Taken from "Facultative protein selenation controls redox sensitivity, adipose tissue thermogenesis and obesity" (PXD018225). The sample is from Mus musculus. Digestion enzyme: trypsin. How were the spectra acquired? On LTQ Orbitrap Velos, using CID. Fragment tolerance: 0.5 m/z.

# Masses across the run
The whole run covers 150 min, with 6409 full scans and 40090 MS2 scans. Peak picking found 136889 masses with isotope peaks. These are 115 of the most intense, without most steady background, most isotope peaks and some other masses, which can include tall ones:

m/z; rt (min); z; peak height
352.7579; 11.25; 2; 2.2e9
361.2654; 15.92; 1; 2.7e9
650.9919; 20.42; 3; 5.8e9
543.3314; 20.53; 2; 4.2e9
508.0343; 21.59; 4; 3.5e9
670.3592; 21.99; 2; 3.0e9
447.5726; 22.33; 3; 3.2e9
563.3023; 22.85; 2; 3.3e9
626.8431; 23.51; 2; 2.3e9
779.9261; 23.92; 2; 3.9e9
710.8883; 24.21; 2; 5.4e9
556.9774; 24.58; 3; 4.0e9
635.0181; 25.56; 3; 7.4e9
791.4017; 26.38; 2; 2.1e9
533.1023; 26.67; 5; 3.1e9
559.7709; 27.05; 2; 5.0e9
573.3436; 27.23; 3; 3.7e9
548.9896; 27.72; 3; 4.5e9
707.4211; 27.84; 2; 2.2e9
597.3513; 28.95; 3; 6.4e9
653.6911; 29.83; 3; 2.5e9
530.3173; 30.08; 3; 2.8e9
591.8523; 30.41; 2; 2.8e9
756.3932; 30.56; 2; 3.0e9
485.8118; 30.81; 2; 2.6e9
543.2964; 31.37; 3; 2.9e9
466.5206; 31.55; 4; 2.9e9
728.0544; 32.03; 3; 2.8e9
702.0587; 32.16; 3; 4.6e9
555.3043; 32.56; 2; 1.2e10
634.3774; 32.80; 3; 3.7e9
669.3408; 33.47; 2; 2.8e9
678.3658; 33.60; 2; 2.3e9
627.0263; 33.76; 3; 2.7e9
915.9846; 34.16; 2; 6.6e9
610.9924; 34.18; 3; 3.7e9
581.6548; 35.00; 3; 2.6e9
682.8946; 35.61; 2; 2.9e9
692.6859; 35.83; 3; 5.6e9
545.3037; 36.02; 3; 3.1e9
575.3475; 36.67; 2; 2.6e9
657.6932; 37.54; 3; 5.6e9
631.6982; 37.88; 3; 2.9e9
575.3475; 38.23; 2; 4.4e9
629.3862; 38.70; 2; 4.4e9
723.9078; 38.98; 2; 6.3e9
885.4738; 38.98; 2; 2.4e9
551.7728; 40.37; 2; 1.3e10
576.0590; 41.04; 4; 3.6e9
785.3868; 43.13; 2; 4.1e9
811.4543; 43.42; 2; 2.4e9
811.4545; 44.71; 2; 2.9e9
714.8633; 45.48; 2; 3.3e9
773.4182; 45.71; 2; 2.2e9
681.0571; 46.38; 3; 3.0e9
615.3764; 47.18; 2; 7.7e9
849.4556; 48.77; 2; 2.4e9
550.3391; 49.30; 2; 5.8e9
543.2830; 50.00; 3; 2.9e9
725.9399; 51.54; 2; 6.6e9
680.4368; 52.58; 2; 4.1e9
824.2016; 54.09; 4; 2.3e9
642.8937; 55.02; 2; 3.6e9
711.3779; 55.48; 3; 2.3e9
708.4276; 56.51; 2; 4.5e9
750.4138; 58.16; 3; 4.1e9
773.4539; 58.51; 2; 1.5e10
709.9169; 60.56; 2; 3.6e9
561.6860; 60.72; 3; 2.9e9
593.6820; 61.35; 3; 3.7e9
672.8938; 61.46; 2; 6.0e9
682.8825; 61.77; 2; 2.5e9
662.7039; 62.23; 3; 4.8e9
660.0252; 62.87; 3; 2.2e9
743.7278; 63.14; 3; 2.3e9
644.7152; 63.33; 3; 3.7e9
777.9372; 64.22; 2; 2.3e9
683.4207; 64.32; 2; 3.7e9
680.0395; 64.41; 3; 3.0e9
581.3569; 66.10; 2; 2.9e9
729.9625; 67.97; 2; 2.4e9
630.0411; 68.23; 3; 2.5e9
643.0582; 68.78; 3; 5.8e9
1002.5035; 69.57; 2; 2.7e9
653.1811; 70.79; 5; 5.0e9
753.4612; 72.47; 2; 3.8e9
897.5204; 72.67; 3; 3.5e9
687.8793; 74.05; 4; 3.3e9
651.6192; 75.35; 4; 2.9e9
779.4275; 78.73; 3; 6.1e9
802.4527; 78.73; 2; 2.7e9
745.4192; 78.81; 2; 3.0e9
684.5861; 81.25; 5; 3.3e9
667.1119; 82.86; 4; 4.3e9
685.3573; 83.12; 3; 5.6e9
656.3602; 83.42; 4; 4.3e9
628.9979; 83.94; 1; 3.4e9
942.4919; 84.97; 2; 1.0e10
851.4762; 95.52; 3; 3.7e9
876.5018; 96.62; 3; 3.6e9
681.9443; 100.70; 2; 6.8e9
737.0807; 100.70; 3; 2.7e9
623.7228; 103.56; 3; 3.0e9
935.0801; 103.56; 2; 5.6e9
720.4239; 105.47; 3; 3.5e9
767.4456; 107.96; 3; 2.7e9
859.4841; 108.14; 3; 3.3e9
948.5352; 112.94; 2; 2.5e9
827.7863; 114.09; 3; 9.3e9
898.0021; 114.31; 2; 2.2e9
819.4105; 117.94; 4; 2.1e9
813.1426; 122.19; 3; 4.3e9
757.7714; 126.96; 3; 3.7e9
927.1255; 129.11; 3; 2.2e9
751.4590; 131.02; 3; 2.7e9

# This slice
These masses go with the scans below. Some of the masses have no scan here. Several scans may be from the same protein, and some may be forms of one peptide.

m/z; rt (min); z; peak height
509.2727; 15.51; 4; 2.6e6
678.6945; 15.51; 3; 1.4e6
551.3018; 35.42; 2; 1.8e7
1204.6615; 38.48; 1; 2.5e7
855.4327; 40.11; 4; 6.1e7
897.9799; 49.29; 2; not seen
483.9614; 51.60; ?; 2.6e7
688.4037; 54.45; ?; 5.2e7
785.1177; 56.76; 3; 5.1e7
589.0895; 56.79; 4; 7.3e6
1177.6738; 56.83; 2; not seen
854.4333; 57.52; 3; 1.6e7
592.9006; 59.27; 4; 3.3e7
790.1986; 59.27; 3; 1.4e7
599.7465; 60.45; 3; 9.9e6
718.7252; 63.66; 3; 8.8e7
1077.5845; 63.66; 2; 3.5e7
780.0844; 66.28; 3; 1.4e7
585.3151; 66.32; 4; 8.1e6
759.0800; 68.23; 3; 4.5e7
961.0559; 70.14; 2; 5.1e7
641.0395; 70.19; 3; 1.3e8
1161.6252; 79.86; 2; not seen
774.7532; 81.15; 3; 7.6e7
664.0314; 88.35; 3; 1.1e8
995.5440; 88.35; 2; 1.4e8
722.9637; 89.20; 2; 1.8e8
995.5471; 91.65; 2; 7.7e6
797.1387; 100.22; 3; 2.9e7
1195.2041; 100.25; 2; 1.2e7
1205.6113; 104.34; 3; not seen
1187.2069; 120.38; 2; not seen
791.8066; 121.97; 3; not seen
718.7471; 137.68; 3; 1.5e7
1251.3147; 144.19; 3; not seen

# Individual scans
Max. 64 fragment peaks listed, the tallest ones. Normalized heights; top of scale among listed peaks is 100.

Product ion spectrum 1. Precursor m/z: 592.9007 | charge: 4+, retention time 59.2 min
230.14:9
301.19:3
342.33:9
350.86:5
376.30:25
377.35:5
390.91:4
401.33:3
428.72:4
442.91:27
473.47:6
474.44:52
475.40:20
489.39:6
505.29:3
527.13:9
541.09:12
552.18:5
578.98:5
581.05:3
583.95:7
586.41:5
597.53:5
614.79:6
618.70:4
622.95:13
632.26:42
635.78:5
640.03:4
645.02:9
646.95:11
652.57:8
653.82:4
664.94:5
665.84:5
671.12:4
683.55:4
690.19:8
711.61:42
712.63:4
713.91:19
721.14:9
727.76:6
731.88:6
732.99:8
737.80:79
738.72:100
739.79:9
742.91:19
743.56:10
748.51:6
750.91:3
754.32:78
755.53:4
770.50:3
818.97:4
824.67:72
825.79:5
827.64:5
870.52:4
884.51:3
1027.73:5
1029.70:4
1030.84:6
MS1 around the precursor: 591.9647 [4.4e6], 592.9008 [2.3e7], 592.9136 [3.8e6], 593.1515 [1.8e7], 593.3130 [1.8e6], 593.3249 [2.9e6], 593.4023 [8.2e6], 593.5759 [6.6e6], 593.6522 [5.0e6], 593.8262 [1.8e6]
Putative peptide: [+229.1629]-AIIK[+229.1629]PVIIDK[+229.1629]DVK[+229.1629]
Certainty: confident, 99%
Protein: Leucine zipper protein 1 (Luzp1, Q8R4U7)
Fragment assignments:
301.19,b1
376.30,y1
377.35,y1 13C
442.91,b4(2+)
474.44,y4(2+)
541.09,b6(2+)
597.53,b7(2+)
632.26,b11(3+)
645.02,y7(2+) or b8-18(2+)
690.19,y12(3+)
711.61,b9(2+)
742.91,y9(2+)
884.51,b4

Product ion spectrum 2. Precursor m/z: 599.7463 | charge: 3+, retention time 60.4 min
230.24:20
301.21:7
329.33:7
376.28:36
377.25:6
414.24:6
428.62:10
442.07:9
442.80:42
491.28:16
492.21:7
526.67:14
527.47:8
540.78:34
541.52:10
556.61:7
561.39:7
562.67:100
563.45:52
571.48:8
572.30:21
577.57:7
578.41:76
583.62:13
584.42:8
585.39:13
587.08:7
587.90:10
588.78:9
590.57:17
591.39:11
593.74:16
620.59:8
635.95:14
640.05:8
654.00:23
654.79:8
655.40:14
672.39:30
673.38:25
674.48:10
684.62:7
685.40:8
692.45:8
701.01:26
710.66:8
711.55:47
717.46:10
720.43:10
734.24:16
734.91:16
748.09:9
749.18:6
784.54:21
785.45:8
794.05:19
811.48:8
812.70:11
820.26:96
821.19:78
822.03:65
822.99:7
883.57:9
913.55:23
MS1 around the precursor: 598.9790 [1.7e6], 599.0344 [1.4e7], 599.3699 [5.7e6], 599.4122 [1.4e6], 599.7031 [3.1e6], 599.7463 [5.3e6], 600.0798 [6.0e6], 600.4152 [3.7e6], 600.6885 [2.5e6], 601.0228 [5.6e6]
Compared with scan 1, the neutral mass is about 571.36 Da lighter. Shared peaks include that scan's b1, b4(2+), b6(2+), b9(2+) and y1.
Putative peptide: [+229.1629]-AIIK[+229.1629]PVIIDK[+229.1629]
Certainty: confident, 99%
Protein: Leucine zipper protein 1 (Luzp1, Q8R4U7)
Fragment assignments:
301.21,b1
376.28,y1
377.25,y1 13C
414.24,b2
442.80,b4(2+)
491.28,y2
492.21,y2 13C
540.78,b6(2+)
593.74,parent-18(3+)
635.95,y7(2+)
654.00,b8(2+)
692.45,y8(2+)
711.55,b9(2+)
717.46,y4
913.55,y6

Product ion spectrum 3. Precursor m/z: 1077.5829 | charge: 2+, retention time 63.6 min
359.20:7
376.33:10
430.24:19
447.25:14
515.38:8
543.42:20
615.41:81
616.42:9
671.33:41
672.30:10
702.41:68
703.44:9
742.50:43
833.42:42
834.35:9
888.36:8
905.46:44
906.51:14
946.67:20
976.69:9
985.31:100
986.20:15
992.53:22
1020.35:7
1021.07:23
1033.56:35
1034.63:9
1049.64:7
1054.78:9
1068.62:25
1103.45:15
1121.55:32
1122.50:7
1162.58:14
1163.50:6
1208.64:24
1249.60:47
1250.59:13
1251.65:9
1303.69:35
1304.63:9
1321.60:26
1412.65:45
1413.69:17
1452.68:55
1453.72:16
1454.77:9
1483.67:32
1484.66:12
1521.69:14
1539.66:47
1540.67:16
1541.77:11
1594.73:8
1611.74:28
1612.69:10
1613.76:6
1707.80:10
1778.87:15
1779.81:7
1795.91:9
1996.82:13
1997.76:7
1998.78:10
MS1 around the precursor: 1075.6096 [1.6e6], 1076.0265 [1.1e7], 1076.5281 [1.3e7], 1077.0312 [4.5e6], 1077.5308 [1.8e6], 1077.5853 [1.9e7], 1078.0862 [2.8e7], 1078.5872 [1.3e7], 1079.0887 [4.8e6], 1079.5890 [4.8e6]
Putative peptide: [+229.1629]-EAIQAYSESLMSPAAK[+229.1629]
Certainty: confident, 99%
Protein: Scavenger receptor class B member 1 (Scarb1, Q61009)
Fragment assignments:
376.33,y1
430.24,b2
447.25,y2
515.38,a3
543.42,b3
615.41,y4
616.42,y4 13C
671.33,b4
672.30,b4 13C
702.41,y5
703.44,y5 13C
742.50,y12(2+) or b5
833.42,y6
834.35,y6 13C
888.36,b6-17
905.46,b6
906.51,b6 13C
946.67,y7
992.53,b7
1033.56,y8
1034.63,y8 13C
1068.62,parent-18(2+)
1103.45,b8-18
1121.55,b8
1122.50,b8 13C
1162.58,y9
1163.50,y9 13C
1208.64,b9
1249.60,y10
1250.59,y10 13C
1303.69,b10-18
1321.60,b10
1412.65,y11
1413.69,y11 13C
1452.68,b11
1453.72,b11 13C
1483.67,y12
1484.66,y12 13C
1521.69,b12-18
1539.66,b12
1540.67,b12 13C
1594.73,y13-17
1611.74,y13
1612.69,y13 13C
1707.80,b14
1778.87,b15
1779.81,b15 13C
1795.91,y15

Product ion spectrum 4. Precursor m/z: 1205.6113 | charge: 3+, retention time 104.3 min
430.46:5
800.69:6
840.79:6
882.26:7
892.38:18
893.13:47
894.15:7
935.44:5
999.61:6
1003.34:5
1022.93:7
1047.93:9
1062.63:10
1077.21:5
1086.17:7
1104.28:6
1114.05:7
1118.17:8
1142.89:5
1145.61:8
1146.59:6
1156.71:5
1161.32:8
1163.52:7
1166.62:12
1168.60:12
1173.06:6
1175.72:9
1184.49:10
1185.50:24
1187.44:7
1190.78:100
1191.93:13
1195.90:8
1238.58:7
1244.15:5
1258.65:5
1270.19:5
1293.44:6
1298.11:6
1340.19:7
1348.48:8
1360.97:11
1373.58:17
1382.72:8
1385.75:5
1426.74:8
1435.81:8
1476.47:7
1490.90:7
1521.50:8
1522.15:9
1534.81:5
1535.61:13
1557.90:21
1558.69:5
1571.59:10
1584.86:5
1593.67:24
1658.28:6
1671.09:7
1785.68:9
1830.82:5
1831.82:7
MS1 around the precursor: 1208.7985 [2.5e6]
Putative peptide: no peptide assigned

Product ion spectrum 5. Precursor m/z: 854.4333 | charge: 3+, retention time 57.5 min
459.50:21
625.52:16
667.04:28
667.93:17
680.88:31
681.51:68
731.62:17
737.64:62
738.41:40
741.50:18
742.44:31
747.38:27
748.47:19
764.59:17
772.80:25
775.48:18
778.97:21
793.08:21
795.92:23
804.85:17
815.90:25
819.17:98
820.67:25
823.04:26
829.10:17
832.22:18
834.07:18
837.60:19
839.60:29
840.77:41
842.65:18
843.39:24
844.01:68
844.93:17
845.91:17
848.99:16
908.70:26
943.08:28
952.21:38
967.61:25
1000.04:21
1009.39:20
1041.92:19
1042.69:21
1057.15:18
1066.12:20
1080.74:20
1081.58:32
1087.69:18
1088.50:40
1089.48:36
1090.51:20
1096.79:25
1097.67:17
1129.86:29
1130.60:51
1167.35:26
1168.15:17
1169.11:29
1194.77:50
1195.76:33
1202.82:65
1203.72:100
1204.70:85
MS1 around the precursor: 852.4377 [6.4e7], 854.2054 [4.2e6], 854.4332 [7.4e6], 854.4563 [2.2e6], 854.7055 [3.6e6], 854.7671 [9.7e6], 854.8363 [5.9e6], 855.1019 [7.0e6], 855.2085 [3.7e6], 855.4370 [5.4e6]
Putative peptide: [+229.1629]-SK[+229.1629]NEC[+125.0477]SQLC[+125.0477]LSLNEER
Certainty: fairly confident, 90%
Protein: Leucine zipper protein 1 (Luzp1, Q8R4U7)
Fragment assignments:
459.50,b4(2+)
680.88,b7(2+)
737.64,b8(2+)
747.38,y6
823.04,y12(2+)
1088.50,y8
1129.86,b14(2+)

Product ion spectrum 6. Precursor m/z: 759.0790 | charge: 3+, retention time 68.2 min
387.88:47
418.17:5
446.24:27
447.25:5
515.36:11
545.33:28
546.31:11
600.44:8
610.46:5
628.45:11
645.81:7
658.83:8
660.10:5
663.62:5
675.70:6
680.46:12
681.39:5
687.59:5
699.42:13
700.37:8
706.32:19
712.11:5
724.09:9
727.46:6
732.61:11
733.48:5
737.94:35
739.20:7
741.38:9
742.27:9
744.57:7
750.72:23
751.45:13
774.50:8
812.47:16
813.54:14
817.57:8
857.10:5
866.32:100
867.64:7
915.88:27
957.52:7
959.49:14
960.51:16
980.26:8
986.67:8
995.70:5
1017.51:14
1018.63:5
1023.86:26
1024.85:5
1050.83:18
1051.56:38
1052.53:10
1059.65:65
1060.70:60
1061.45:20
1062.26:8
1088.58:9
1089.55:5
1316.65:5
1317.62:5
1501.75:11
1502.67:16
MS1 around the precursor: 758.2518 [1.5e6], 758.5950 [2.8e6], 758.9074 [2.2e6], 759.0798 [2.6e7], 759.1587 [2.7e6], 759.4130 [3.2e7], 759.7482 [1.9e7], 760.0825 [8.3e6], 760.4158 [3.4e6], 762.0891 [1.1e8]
Putative peptide: [+229.1629]-SEVPGIFC[+125.0477]AGADLK[+229.1629]ER
Certainty: confident, 99%
Protein: Methylglutaconyl-CoA hydratase, mitochondrial (Auh, Q9JLZ3)
Fragment assignments:
387.88,y4(2+)
418.17,a2
446.24,b2
447.25,b2 13C
545.33,b3
546.31,b3 13C
658.83,y9(2+) or b10(2+)
699.42,b5
700.37,b5 13C
732.61,y10(2+)
742.27,b12-18(2+)
751.45,b12(2+)
774.50,y4
812.47,b6
817.57,y12(2+)
857.10,y13-18(2+)
866.32,y13(2+)
915.88,y14(2+)
959.49,b7
960.51,y6
980.26,y15(2+)
986.67,b14(2+)
1017.51,y7
1018.63,y7 13C
1088.58,y8
1089.55,y8 13C
1316.65,y9
1317.62,y9 13C
1501.75,b12

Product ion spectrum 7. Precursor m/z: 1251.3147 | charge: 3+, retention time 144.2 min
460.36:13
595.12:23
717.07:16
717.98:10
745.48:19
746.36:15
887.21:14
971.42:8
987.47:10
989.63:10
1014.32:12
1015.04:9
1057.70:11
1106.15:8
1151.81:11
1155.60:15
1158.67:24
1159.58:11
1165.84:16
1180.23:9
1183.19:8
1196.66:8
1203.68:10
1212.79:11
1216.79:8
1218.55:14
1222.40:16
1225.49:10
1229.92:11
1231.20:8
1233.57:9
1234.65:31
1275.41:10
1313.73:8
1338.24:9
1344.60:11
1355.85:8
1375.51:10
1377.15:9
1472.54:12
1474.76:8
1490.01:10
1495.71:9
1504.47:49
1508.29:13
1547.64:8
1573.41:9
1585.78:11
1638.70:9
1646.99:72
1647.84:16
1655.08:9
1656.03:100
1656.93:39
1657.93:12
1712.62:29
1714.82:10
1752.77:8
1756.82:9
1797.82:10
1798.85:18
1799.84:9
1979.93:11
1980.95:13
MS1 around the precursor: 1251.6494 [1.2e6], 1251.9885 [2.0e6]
Putative peptide: [+229.1629]-VLPAQATEYAFAFIQVPQ[+0.9840]DEDARTDAVDSVVR
Certainty: tentative, 45%
Other possibilities: [+229.1629]-VLPAQATEYAFAFIQ[+0.9840]VPQDEDARTDAVDSVVR (doubtful, 20%); [+229.1629]-VLPAQ[+0.9840]ATEYAFAFIQVPQDEDARTDAVDSVVR (doubtful, 15%)
The site of the modification is ambiguous.
Protein: Staphylococcal nuclease domain-containing protein 1 (Snd1, Q78PY7), if the peptide is right
Fragment assignments (first sequence):
460.36,y4
595.12,y11(2+)
717.07,y13(2+)
745.48,y7
1057.70,y19(2+)
1151.81,b19-18(2+)
1225.49,b20(2+)
1231.20,y22-18(2+)
1472.54,y26(2+)
1474.76,b12-17
1504.47,b25(2+)
1547.64,y14
1646.99,b28(2+)
1656.03,y30(2+)
1712.62,y31(2+)
1756.82,y16-17

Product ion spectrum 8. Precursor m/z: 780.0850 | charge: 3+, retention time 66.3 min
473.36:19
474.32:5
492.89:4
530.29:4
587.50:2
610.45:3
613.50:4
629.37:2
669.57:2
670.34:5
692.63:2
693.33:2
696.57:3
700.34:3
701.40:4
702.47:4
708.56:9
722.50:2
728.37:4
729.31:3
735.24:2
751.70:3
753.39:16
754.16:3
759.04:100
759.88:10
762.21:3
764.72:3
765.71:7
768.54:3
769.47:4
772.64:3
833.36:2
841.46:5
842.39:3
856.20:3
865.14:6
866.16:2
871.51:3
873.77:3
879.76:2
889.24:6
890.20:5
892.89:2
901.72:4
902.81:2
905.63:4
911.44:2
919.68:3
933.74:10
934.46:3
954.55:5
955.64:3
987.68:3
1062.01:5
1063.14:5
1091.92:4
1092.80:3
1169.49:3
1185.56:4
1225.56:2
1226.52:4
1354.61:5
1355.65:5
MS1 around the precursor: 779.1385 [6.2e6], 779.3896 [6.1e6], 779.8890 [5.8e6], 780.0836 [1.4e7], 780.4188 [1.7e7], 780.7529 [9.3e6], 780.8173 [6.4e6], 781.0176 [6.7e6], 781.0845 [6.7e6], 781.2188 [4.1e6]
Putative peptide: [+229.1629]-NADVVLLC[+125.0477]GDLNM[+15.9949]HPK[+229.1629]
Certainty: fairly confident, 90%
Protein: Sphingomyelin phosphodiesterase 2 (Smpd2, O70572)
Fragment assignments:
473.36,y2
474.32,y2 13C
530.29,b3
610.45,y3
629.37,b4
728.37,b5
841.46,b6
842.39,b6 13C
871.51,y5
933.74,b14(2+)
954.55,b7
955.64,b7 13C
1354.61,b10
1355.65,b10 13C

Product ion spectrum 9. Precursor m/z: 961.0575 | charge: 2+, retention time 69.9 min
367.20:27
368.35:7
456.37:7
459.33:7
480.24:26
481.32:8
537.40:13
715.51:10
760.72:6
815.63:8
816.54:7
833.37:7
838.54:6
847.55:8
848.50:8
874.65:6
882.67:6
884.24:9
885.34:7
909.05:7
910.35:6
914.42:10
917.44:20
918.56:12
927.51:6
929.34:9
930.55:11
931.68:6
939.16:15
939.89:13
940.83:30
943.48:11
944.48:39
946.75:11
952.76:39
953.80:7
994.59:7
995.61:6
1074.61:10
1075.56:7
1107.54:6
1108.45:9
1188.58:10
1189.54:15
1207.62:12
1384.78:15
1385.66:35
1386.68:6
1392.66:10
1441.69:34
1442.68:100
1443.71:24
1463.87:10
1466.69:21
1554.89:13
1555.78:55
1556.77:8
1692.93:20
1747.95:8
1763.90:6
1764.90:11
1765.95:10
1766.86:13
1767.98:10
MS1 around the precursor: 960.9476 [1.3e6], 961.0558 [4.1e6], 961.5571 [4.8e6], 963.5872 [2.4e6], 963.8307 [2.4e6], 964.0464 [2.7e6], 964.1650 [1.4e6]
Putative peptide: [+229.1629]-HLGPVNFLVNAAGINR
Certainty: confident, 99%
Protein: 3-oxoacyl-[acyl-carrier-protein] reductase (Cbr4, Q91VT4)
Fragment assignments:
367.20,b1
368.35,b1 13C
459.33,y4
480.24,b2
481.32,b2 13C
537.40,b3
715.51,b5-18 or y7
847.55,b6
927.51,y9
994.59,b7
1074.61,y10
1075.56,y10 13C
1107.54,b8
1188.58,y11
1384.78,y13
1441.69,y14
1554.89,y15

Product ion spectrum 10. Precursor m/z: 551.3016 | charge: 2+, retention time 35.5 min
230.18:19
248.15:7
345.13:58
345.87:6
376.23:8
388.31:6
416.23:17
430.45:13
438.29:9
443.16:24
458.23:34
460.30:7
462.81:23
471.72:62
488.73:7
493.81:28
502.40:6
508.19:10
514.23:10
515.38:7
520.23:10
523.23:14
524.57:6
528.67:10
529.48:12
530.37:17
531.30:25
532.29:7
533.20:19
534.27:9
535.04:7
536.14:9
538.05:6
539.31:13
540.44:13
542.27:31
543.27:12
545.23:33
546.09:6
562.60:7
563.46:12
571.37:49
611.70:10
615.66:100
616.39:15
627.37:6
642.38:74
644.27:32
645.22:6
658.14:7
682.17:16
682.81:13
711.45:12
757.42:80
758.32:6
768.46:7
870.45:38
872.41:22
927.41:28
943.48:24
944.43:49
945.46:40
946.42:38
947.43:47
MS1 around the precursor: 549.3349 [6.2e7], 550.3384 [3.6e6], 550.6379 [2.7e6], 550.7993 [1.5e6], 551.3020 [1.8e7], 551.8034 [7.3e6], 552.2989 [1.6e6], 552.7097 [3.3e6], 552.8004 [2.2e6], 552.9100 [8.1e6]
Putative peptide: [+229.1629]-DILAC[+125.0477]GR
Certainty: confident, 99%
Protein: Tight junction protein 2 (Tjp2, Q9Z0U1)
Fragment assignments:
345.13,b1
443.16,y3-17
458.23,b2
460.30,y3
514.23,y4-17
531.30,y4
532.29,y4 13C
542.27,parent-18(2+)
571.37,b3
627.37,y5-17
642.38,b4
644.27,y5
645.22,y5 13C
757.42,y6
758.32,y6 13C
870.45,b5
927.41,b6

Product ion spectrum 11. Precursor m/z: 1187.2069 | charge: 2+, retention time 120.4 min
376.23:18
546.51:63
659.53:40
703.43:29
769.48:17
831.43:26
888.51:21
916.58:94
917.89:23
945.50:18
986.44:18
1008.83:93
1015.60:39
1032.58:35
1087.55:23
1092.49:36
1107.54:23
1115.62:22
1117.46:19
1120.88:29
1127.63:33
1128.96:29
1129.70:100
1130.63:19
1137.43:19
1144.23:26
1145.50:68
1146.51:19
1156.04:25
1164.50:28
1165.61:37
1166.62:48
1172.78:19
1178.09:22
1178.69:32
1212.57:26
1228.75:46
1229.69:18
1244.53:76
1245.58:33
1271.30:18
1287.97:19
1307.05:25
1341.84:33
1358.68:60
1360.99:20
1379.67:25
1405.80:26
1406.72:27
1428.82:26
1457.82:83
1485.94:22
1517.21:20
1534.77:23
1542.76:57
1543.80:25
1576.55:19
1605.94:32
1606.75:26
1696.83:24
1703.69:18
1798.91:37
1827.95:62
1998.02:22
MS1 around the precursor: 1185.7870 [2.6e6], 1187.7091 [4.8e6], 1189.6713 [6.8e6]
Putative peptide: [+229.1629]-TMIQQGGSIVNVGSIIGLK[+229.1629]
Certainty: confident, 99%
Protein: 3-oxoacyl-[acyl-carrier-protein] reductase (Cbr4, Q91VT4)
Fragment assignments:
376.23,y1
546.51,y3
659.53,y4
703.43,b4
831.43,b5
888.51,b6
916.58,y7
945.50,b7
1015.60,y8
1032.58,b8
1127.63,b9-18
1129.70,y9
1130.63,y9 13C
1145.50,b9
1146.51,b9 13C
1178.09,parent-18(2+)
1228.75,y10
1229.69,y10 13C
1244.53,b10
1245.58,b10 13C
1341.84,y11
1358.68,b11
1428.82,y12
1457.82,b12
1485.94,y13
1542.76,y14
1543.80,y14 13C
1696.83,b15-18
1798.91,y16
1827.95,b16
1998.02,b18

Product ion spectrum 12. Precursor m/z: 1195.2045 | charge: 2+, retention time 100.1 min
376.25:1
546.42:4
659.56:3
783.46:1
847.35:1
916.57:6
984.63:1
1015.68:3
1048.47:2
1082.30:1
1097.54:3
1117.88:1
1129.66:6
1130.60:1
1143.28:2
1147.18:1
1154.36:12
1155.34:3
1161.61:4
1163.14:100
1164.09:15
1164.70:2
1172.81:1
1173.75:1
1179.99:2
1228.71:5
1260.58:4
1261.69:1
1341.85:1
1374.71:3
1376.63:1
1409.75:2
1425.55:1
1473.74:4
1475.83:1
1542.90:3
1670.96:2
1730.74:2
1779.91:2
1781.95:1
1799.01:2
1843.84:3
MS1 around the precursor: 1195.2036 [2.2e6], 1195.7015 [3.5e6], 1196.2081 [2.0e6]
Against scan 11, the neutral mass is about 16.00 Da heavier. Shared peaks include scan 11's y3, y4, y7, y8, y9, y10, y14 and y16. Moved by the same mass: that scan's b8 to 1048.47, b9 to 1161.61, b10 to 1260.58, b11 to 1374.71, b12 to 1473.74.
Putative peptide: [+229.1629]-TM[+15.9949]IQQGGSIVNVGSIIGLK[+229.1629]
Certainty: confident, 99%
Protein: 3-oxoacyl-[acyl-carrier-protein] reductase (Cbr4, Q91VT4)
Fragment assignments:
376.25,y1
546.42,y3
659.56,y4
916.57,y7
1015.68,y8
1048.47,b8
1129.66,y9
1130.60,y9 13C
1161.61,b9
1228.71,y10
1260.58,b10
1261.69,b10 13C
1374.71,b11
1473.74,b12
1542.90,y14
1799.01,y16
1843.84,b16

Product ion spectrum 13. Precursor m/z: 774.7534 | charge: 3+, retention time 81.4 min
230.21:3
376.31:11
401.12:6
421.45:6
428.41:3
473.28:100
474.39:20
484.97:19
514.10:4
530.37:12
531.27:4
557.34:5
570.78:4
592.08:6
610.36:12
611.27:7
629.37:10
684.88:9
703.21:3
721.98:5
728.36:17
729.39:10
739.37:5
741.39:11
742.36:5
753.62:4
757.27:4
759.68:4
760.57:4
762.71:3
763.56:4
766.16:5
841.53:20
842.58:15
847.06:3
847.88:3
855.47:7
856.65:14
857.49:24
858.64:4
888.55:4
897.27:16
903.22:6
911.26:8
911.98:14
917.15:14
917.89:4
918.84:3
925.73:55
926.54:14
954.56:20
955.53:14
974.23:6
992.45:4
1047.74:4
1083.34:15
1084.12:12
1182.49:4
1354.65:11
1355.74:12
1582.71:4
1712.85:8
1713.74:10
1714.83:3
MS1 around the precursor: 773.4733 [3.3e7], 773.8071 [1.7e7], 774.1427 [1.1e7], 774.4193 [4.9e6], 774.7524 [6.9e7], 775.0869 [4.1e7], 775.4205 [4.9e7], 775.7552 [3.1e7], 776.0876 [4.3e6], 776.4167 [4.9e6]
Relative to scan 8, the neutral mass is about 15.99 Da lighter. Shared peaks include scan 8's b3, b4, b5, b6, b7, b10, y2 and y3. Moved by the same mass, divided by the ion's charge: that scan's b14(2+) to 925.73, y5 to 855.47.
Putative peptide: [+229.1629]-NADVVLLC[+125.0477]GDLNMHPK[+229.1629]
Certainty: confident, 99%
Protein: Sphingomyelin phosphodiesterase 2 (Smpd2, O70572)
Fragment assignments:
376.31,y1
428.41,y5(2+)
473.28,y2
474.39,y2 13C
484.97,y6(2+)
530.37,b3
531.27,b3 13C
570.78,y8(2+)
610.36,y3
629.37,b4
684.88,y9(2+)
728.36,b5
729.39,b5 13C
741.39,y4
742.36,y4 13C
841.53,b6
855.47,y5
897.27,y13(2+)
925.73,b14(2+)
954.56,b7
955.53,b7 13C
974.23,b15(2+)
1182.49,b8
1354.65,b10
1712.85,b13
1713.74,b13 13C

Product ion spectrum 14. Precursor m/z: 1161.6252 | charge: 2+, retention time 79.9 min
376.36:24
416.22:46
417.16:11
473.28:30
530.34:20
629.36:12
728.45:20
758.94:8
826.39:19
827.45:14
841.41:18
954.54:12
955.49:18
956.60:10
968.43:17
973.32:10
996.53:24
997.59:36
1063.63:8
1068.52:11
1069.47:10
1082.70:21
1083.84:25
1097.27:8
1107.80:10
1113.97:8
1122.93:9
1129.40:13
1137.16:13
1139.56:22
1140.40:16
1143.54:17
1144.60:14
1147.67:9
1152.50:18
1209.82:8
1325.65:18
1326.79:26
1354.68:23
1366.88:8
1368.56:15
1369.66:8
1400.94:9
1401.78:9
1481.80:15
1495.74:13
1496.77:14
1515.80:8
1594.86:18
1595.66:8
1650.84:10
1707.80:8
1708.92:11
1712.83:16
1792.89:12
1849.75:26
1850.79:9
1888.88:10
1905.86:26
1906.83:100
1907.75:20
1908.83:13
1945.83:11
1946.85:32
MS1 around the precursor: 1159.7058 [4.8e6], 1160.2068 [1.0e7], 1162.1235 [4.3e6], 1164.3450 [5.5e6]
The same neutral mass as scan 13, in a different charge state, but 2 min earlier. Shared peaks include that scan's b4, b5, b6, b7, b10, b13, y1 and y2.
Putative peptide: [+229.1629]-NADVVLLC[+125.0477]GDLNMHPK[+229.1629]
Certainty: confident, 99%
Protein: Sphingomyelin phosphodiesterase 2 (Smpd2, O70572)
Fragment assignments:
376.36,y1
473.28,y2
530.34,b3
629.36,b4
728.45,b5
841.41,b6
954.54,b7
968.43,y6
1152.50,parent-18(2+)
1354.68,b10
1368.56,y9
1369.66,y9 13C
1481.80,y10
1594.86,y11
1595.66,y11 13C
1712.83,b13
1792.89,y13
1849.75,b14
1850.79,b14 13C
1946.85,b15

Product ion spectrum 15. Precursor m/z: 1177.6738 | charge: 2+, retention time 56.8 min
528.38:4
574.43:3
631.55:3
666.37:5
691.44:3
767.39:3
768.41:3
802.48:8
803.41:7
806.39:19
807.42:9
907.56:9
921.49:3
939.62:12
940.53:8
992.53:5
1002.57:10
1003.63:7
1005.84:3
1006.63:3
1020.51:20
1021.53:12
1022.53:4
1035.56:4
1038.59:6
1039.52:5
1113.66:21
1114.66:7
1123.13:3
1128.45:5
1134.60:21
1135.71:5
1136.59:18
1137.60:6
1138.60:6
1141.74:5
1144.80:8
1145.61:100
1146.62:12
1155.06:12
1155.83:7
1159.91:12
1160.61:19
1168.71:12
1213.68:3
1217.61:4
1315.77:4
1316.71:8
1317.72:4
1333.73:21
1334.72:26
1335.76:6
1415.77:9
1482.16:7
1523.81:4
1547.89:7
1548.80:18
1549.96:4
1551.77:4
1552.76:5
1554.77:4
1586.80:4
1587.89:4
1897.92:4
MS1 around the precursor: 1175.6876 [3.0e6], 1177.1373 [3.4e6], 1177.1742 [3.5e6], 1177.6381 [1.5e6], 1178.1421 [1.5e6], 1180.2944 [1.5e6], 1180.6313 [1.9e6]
Putative peptide: [+229.1629]-NLAYDTLPVVVHGNGPTK[+229.1629] selected as M+1
Certainty: fairly confident, 95%
Protein: Procollagen-lysine,2-oxoglutarate 5-dioxygenase 1 (Plod1, Q9R0E2)
Fragment assignments:
528.38,b3
574.43,y3
691.44,b4
802.48,y6
806.39,b5
807.42,b5 13C
907.56,b6
921.49,y7-18
939.62,y7
940.53,y7 13C
992.53,a7
1002.57,b7-18
1020.51,b7
1038.59,y8
1316.71,y11-17
1317.72,y11-17 13C
1333.73,y11
1523.81,a12
1547.89,y13
1551.77,b12

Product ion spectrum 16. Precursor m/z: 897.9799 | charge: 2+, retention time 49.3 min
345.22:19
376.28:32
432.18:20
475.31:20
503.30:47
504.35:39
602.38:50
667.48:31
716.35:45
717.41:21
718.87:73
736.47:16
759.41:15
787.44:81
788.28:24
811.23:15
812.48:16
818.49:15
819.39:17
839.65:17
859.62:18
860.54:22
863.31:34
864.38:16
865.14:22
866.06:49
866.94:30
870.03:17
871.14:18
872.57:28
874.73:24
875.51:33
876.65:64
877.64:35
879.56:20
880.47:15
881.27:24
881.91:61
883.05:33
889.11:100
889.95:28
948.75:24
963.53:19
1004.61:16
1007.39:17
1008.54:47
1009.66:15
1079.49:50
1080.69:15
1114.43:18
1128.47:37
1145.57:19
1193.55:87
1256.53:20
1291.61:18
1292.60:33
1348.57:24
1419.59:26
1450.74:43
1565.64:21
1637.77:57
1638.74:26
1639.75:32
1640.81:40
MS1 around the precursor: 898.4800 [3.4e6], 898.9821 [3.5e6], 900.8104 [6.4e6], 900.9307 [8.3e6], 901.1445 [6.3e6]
Putative peptide: [+229.1629]-DSAVNAIC[+125.0477]YGAK[+229.1629]
Certainty: confident, 99%
Protein: H/ACA ribonucleoprotein complex subunit DKC1 (Dkc1, Q9ESX5)
Fragment assignments:
345.22,b1
376.28,y1
432.18,b2
475.31,a3
503.30,b3
504.35,y3
602.38,b4
667.48,y4
716.35,b5
717.41,b5 13C
759.41,a6
787.44,b6
788.28,b6 13C
889.11,parent-18(2+)
1008.54,y6
1009.66,y6 13C
1079.49,y7
1080.69,y7 13C
1128.47,b8
1193.55,y8
1291.61,b9
1292.60,y9
1348.57,b10
1419.59,b11
1450.74,y11

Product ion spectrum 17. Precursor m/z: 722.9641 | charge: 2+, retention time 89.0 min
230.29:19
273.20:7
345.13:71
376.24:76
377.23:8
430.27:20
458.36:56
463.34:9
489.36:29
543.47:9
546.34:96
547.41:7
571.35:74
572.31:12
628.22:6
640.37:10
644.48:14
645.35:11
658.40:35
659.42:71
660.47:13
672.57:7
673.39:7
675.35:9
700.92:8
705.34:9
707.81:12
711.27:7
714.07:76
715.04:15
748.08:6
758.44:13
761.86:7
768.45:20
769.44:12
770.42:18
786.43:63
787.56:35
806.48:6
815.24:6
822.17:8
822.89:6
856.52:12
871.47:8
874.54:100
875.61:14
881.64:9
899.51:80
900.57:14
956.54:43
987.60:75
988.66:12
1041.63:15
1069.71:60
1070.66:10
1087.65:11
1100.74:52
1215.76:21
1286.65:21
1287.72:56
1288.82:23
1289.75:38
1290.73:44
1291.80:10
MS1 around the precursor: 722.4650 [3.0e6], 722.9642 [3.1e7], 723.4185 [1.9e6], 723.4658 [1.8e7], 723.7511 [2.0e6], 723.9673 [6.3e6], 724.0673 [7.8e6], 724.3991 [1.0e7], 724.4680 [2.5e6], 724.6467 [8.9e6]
Putative peptide: [+229.1629]-SQEVILGLK[+229.1629]
Certainty: tentative, 60%
Other possibilities: [+229.1629]-NSEILLGLK[+229.1629] (doubtful, 20%)
The evidence is split between these peptides.
Fragment assignments (first sequence):
376.24,y1
377.23,y1 13C
489.36,y2
546.34,y3
547.41,y3 13C
659.42,y4
660.47,y4 13C
673.39,b4
714.07,parent-18(2+)
758.44,a5
768.45,b5-18
786.43,b5
787.56,b5 13C
871.47,y6 or a6
899.51,b6
900.57,b6 13C
956.54,b7
1041.63,a8
1069.71,b8
1070.66,b8 13C

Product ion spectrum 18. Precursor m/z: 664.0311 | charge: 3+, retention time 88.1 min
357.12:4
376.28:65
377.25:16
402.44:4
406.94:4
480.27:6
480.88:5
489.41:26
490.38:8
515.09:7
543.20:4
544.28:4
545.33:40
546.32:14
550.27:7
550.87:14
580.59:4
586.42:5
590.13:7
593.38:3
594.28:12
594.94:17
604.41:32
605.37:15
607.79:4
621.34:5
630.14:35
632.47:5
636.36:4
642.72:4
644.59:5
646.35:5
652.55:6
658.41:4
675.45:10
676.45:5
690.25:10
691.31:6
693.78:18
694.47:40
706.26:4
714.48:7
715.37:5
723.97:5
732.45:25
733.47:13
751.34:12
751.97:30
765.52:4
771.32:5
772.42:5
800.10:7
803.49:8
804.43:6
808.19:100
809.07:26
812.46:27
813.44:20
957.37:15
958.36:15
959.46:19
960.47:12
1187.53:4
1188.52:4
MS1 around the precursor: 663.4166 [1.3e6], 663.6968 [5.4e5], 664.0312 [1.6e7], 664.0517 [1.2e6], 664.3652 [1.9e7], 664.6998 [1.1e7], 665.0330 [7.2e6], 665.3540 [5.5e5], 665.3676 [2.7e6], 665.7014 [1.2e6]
Compared with scan 6, the neutral mass is about 285.14 Da lighter. The peaks in common include that scan's b3, b6, b7 and b12(2+). Moved by the same mass: that scan's y4 to 489.41 (y2 here), y6 to 675.45 (y4 here), y7 to 732.45 (y5 here), y8 to 803.49 (y6 here).
Putative peptide: [+229.1629]-SEVPGIFC[+125.0477]AGADLK[+229.1629]
Certainty: confident, 99%
Protein: Methylglutaconyl-CoA hydratase, mitochondrial (Auh, Q9JLZ3)
Fragment assignments:
376.28,y1
377.25,y1 13C
480.27,b7(2+)
489.41,y2
490.38,y2 13C
545.33,b3
546.32,b3 13C
586.42,y3-18
594.28,b8(2+)
604.41,y3
605.37,y3 13C
630.14,b9(2+)
646.35,y9(2+)
675.45,y4
676.45,y4 13C
693.78,b11(2+)
732.45,y5
733.47,y5 13C
751.34,b12(2+)
803.49,y6
808.19,b13(2+)
812.46,b6
959.46,b7
960.47,b7 13C
1187.53,b8
1188.52,b8 13C

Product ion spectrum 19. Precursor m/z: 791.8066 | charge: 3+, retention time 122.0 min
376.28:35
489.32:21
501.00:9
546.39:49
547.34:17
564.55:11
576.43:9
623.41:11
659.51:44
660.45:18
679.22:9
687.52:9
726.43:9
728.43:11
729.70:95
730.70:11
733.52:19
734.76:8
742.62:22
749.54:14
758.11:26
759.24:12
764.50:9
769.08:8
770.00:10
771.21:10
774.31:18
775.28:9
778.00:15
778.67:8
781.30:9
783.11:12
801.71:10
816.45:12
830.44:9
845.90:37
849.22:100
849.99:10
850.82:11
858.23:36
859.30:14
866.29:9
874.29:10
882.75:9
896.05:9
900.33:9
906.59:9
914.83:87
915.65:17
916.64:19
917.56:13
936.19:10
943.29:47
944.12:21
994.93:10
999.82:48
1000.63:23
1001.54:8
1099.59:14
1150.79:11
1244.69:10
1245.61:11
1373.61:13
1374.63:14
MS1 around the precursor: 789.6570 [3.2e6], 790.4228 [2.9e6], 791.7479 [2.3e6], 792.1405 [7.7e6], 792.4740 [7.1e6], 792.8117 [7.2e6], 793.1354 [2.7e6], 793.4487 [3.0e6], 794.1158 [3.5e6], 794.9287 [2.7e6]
Same neutral mass as scan 11, in a different charge state, but 2 min later. Shared peaks include that scan's b10, y1, y3, y4 and y7.
Putative peptide: [+229.1629]-TMIQQGGSIVNVGSIIGLK[+229.1629]
Certainty: fairly confident, 90%
Protein: 3-oxoacyl-[acyl-carrier-protein] reductase (Cbr4, Q91VT4)
Fragment assignments:
376.28,y1
489.32,y2
546.39,y3
564.55,b9-18(2+)
659.51,y4
660.45,y4 13C
729.70,b12(2+)
758.11,b13(2+)
801.71,b14(2+)
849.22,b15-18(2+)
858.23,b15(2+)
900.33,y16(2+)
914.83,b16(2+)
916.64,y7
943.29,b17(2+)
999.82,b18(2+)
1244.69,b10

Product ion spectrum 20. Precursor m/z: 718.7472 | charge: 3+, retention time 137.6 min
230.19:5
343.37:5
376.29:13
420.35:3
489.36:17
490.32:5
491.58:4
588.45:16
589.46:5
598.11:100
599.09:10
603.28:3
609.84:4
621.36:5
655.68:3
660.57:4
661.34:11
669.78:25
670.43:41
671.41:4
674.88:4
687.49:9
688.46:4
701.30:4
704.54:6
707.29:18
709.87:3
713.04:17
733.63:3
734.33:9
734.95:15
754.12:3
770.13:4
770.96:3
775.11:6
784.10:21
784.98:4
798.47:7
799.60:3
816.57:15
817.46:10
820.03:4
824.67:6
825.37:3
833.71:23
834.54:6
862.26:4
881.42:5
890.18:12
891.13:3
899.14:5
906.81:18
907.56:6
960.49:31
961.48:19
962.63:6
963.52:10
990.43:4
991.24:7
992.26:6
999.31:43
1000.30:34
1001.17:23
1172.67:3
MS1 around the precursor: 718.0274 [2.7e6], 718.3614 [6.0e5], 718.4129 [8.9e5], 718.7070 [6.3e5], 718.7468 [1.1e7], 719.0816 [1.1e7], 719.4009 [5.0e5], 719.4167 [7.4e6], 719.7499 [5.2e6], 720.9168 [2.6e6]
Putative peptide: [+229.1629]-IFQNLDGALDEVVLK[+229.1629], carrying a sodium ion in place of a proton (+21.982 Da) at an undetermined site
Certainty: fairly confident, 90%
Protein: Procollagen-lysine,2-oxoglutarate 5-dioxygenase 1 (Plod1, Q9R0E2)
Fragment assignments:
343.37,b1
376.29,y1
489.36,y2
588.45,y3
589.46,y3 13C
598.11,y9(2+)
661.34,b10-18(2+) or b10-17(2+)
669.78,b10(2+)
687.49,y4
688.46,y4 13C
713.04,parent-18(3+)
734.33,b11(2+)
784.10,b12(2+)
798.47,y5-18
816.57,y5
833.71,b13(2+)
890.18,b14(2+)
906.81,y14(2+)
960.49,b6
961.48,b6 13C

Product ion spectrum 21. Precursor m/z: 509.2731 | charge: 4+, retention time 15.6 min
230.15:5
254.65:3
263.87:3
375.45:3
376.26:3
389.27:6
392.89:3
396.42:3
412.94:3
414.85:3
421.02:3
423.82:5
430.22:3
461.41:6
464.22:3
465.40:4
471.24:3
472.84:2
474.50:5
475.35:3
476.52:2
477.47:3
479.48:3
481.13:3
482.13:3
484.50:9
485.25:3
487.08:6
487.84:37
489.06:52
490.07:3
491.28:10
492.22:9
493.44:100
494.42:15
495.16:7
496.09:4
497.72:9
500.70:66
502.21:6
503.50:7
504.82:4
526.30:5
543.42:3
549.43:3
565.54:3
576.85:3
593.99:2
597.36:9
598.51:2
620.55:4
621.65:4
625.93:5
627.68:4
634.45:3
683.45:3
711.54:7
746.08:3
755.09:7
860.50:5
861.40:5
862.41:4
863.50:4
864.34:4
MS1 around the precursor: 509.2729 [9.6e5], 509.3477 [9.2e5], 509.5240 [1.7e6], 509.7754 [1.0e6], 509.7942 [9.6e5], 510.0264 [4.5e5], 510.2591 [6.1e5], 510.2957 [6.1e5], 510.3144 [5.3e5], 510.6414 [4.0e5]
Putative peptide: [+229.1629]-K[+229.1629]GM[+15.9949]WSEGNGSHTIR
Certainty: fairly confident, 95%
Protein: Staphylococcal nuclease domain-containing protein 1 (Snd1, Q78PY7)
Fragment assignments:
389.27,y3
489.06,b4(2+)
526.30,y4
597.36,b6(2+)

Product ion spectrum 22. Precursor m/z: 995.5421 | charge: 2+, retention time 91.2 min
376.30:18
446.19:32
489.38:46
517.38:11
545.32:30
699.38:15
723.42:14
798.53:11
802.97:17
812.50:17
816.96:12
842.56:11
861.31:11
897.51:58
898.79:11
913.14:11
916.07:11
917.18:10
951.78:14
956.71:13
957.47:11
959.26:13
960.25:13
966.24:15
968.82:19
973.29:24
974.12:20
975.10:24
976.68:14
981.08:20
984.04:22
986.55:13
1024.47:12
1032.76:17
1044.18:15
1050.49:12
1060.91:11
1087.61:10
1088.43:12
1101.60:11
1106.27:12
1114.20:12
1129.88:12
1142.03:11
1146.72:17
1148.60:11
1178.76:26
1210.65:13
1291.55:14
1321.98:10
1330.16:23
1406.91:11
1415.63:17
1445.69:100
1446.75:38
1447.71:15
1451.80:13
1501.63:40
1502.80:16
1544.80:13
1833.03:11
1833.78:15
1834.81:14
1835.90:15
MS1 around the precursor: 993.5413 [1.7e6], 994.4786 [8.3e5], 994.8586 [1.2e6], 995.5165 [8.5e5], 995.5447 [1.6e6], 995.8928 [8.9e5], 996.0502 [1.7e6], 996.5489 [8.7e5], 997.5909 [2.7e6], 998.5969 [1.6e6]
The same neutral mass as scan 18, at another charge, but 3 min later. Shared peaks include scan 18's b3, b6, y1 and y2.
Putative peptide: [+229.1629]-SEVPGIFC[+125.0477]AGADLK[+229.1629]
Certainty: confident, 99%
Protein: Methylglutaconyl-CoA hydratase, mitochondrial (Auh, Q9JLZ3)
Fragment assignments:
376.30,y1
446.19,b2
489.38,y2
517.38,a3
545.32,b3
699.38,b5
723.42,y11(2+)
812.50,b6
986.55,parent-18(2+)
1178.76,y8
1291.55,y9
1445.69,y11
1446.75,y11 13C
1501.63,b12
1502.80,b12 13C
1544.80,y12

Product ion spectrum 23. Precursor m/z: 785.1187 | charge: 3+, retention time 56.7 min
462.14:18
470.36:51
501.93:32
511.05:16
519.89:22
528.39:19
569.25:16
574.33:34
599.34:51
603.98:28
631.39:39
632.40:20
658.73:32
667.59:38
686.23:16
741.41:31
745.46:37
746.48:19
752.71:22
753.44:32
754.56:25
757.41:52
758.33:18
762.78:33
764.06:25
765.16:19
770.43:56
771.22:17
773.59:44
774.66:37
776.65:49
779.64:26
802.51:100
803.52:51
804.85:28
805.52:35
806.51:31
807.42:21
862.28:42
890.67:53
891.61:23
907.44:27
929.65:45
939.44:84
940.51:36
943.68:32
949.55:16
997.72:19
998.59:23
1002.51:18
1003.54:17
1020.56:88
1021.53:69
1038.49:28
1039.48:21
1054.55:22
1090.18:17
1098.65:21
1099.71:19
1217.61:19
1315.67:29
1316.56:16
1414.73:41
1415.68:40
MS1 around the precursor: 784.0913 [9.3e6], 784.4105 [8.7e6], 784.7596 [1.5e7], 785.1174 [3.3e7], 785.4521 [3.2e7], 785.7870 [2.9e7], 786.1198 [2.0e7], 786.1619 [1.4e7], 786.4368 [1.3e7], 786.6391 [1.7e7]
Putative peptide: [+229.1629]-NLAYDTLPVVVHGNGPTK[+229.1629]
Certainty: confident, 99%
Protein: Procollagen-lysine,2-oxoglutarate 5-dioxygenase 1 (Plod1, Q9R0E2)
Fragment assignments:
470.36,y7(2+)
519.89,y8(2+)
528.39,b3
569.25,y9(2+)
574.33,y3
631.39,y4
632.40,y4 13C
667.59,y11(2+)
745.46,y5
746.48,y5 13C
776.65,b12(2+)
802.51,y6
803.52,y6 13C
804.85,b13(2+)
862.28,b14(2+)
890.67,b15(2+)
907.44,b6
939.44,y7
940.51,y7 13C
1002.51,b7-18
1020.56,b7
1021.53,b7 13C
1038.49,y8
1039.48,y8 13C
1315.67,b10
1316.56,b10 13C
1414.73,b11
1415.68,b11 13C

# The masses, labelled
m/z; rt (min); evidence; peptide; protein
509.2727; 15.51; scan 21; [+229.1629]-K[+229.1629]GM[+15.9949]WSEGNGSHTIR; Snd1
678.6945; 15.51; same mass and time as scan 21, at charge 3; [+229.1629]-K[+229.1629]GM[+15.9949]WSEGNGSHTIR; Snd1
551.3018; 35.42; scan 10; [+229.1629]-DILAC[+125.0477]GR; Tjp2
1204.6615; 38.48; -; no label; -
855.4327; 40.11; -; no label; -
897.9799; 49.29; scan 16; [+229.1629]-DSAVNAIC[+125.0477]YGAK[+229.1629]; Dkc1
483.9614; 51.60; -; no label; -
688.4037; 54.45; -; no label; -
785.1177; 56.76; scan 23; [+229.1629]-NLAYDTLPVVVHGNGPTK[+229.1629]; Plod1
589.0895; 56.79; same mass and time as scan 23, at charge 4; [+229.1629]-NLAYDTLPVVVHGNGPTK[+229.1629]; Plod1
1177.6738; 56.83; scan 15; [+229.1629]-NLAYDTLPVVVHGNGPTK[+229.1629] selected as M+1; Plod1
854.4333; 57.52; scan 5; [+229.1629]-SK[+229.1629]NEC[+125.0477]SQLC[+125.0477]LSLNEER; Luzp1
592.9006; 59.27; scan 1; [+229.1629]-AIIK[+229.1629]PVIIDK[+229.1629]DVK[+229.1629]; Luzp1
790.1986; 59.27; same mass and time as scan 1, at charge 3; [+229.1629]-AIIK[+229.1629]PVIIDK[+229.1629]DVK[+229.1629]; Luzp1
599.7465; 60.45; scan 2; [+229.1629]-AIIK[+229.1629]PVIIDK[+229.1629]; Luzp1
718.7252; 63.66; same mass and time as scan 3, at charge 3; [+229.1629]-EAIQAYSESLMSPAAK[+229.1629]; Scarb1
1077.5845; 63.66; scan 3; [+229.1629]-EAIQAYSESLMSPAAK[+229.1629]; Scarb1
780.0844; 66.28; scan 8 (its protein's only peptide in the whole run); [+229.1629]-NADVVLLC[+125.0477]GDLNM[+15.9949]HPK[+229.1629]; Smpd2 (rests on one peptide)
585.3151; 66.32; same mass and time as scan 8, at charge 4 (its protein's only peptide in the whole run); [+229.1629]-NADVVLLC[+125.0477]GDLNM[+15.9949]HPK[+229.1629]; Smpd2 (rests on one peptide)
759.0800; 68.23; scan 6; [+229.1629]-SEVPGIFC[+125.0477]AGADLK[+229.1629]ER; Auh
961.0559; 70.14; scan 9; [+229.1629]-HLGPVNFLVNAAGINR; Cbr4
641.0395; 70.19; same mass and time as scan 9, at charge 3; [+229.1629]-HLGPVNFLVNAAGINR; Cbr4
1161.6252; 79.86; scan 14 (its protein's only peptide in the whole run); [+229.1629]-NADVVLLC[+125.0477]GDLNMHPK[+229.1629]; Smpd2 (rests on one peptide)
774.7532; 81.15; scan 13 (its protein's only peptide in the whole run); [+229.1629]-NADVVLLC[+125.0477]GDLNMHPK[+229.1629]; Smpd2 (rests on one peptide)
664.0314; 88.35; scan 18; [+229.1629]-SEVPGIFC[+125.0477]AGADLK[+229.1629]; Auh
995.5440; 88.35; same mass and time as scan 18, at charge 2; [+229.1629]-SEVPGIFC[+125.0477]AGADLK[+229.1629]; Auh
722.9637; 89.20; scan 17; [+229.1629]-SQEVILGLK[+229.1629] (uncertain); -
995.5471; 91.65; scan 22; [+229.1629]-SEVPGIFC[+125.0477]AGADLK[+229.1629]; Auh
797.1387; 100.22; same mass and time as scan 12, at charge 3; [+229.1629]-TM[+15.9949]IQQGGSIVNVGSIIGLK[+229.1629]; Cbr4
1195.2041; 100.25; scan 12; [+229.1629]-TM[+15.9949]IQQGGSIVNVGSIIGLK[+229.1629]; Cbr4
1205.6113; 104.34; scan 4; no label; -
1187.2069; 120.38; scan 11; [+229.1629]-TMIQQGGSIVNVGSIIGLK[+229.1629]; Cbr4
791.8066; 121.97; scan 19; [+229.1629]-TMIQQGGSIVNVGSIIGLK[+229.1629]; Cbr4
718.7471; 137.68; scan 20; [+229.1629]-IFQNLDGALDEVVLK[+229.1629] with a sodium ion in place of a proton (+21.982 Da) (unlocalised); Plod1
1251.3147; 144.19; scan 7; [+229.1629]-VLPAQATEYAFAFIQVPQ[+0.9840]DEDARTDAVDSVVR (only a guess); Snd1, if the peptide is right

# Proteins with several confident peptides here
- Scans 1, 2 and 5: 3 peptides of Leucine zipper protein 1 (Luzp1, Q8R4U7). These scans cover residues 130-145 and 755-767 of its 1068 residues.
- Scans 6, 18 and 22: 2 peptides of Methylglutaconyl-CoA hydratase, mitochondrial (Auh, Q9JLZ3). These scans cover residues 106-121 of its 314 residues.
- Scans 9, 11, 12 and 19: 2 peptides of 3-oxoacyl-[acyl-carrier-protein] reductase (Cbr4, Q91VT4). These scans cover residues 73-88 and 121-139 of its 236 residues.
- Scans 15, 20 and 23: 2 peptides of Procollagen-lysine,2-oxoglutarate 5-dioxygenase 1 (Plod1, Q9R0E2). These scans cover residues 207-221 and 231-248 of its 728 residues.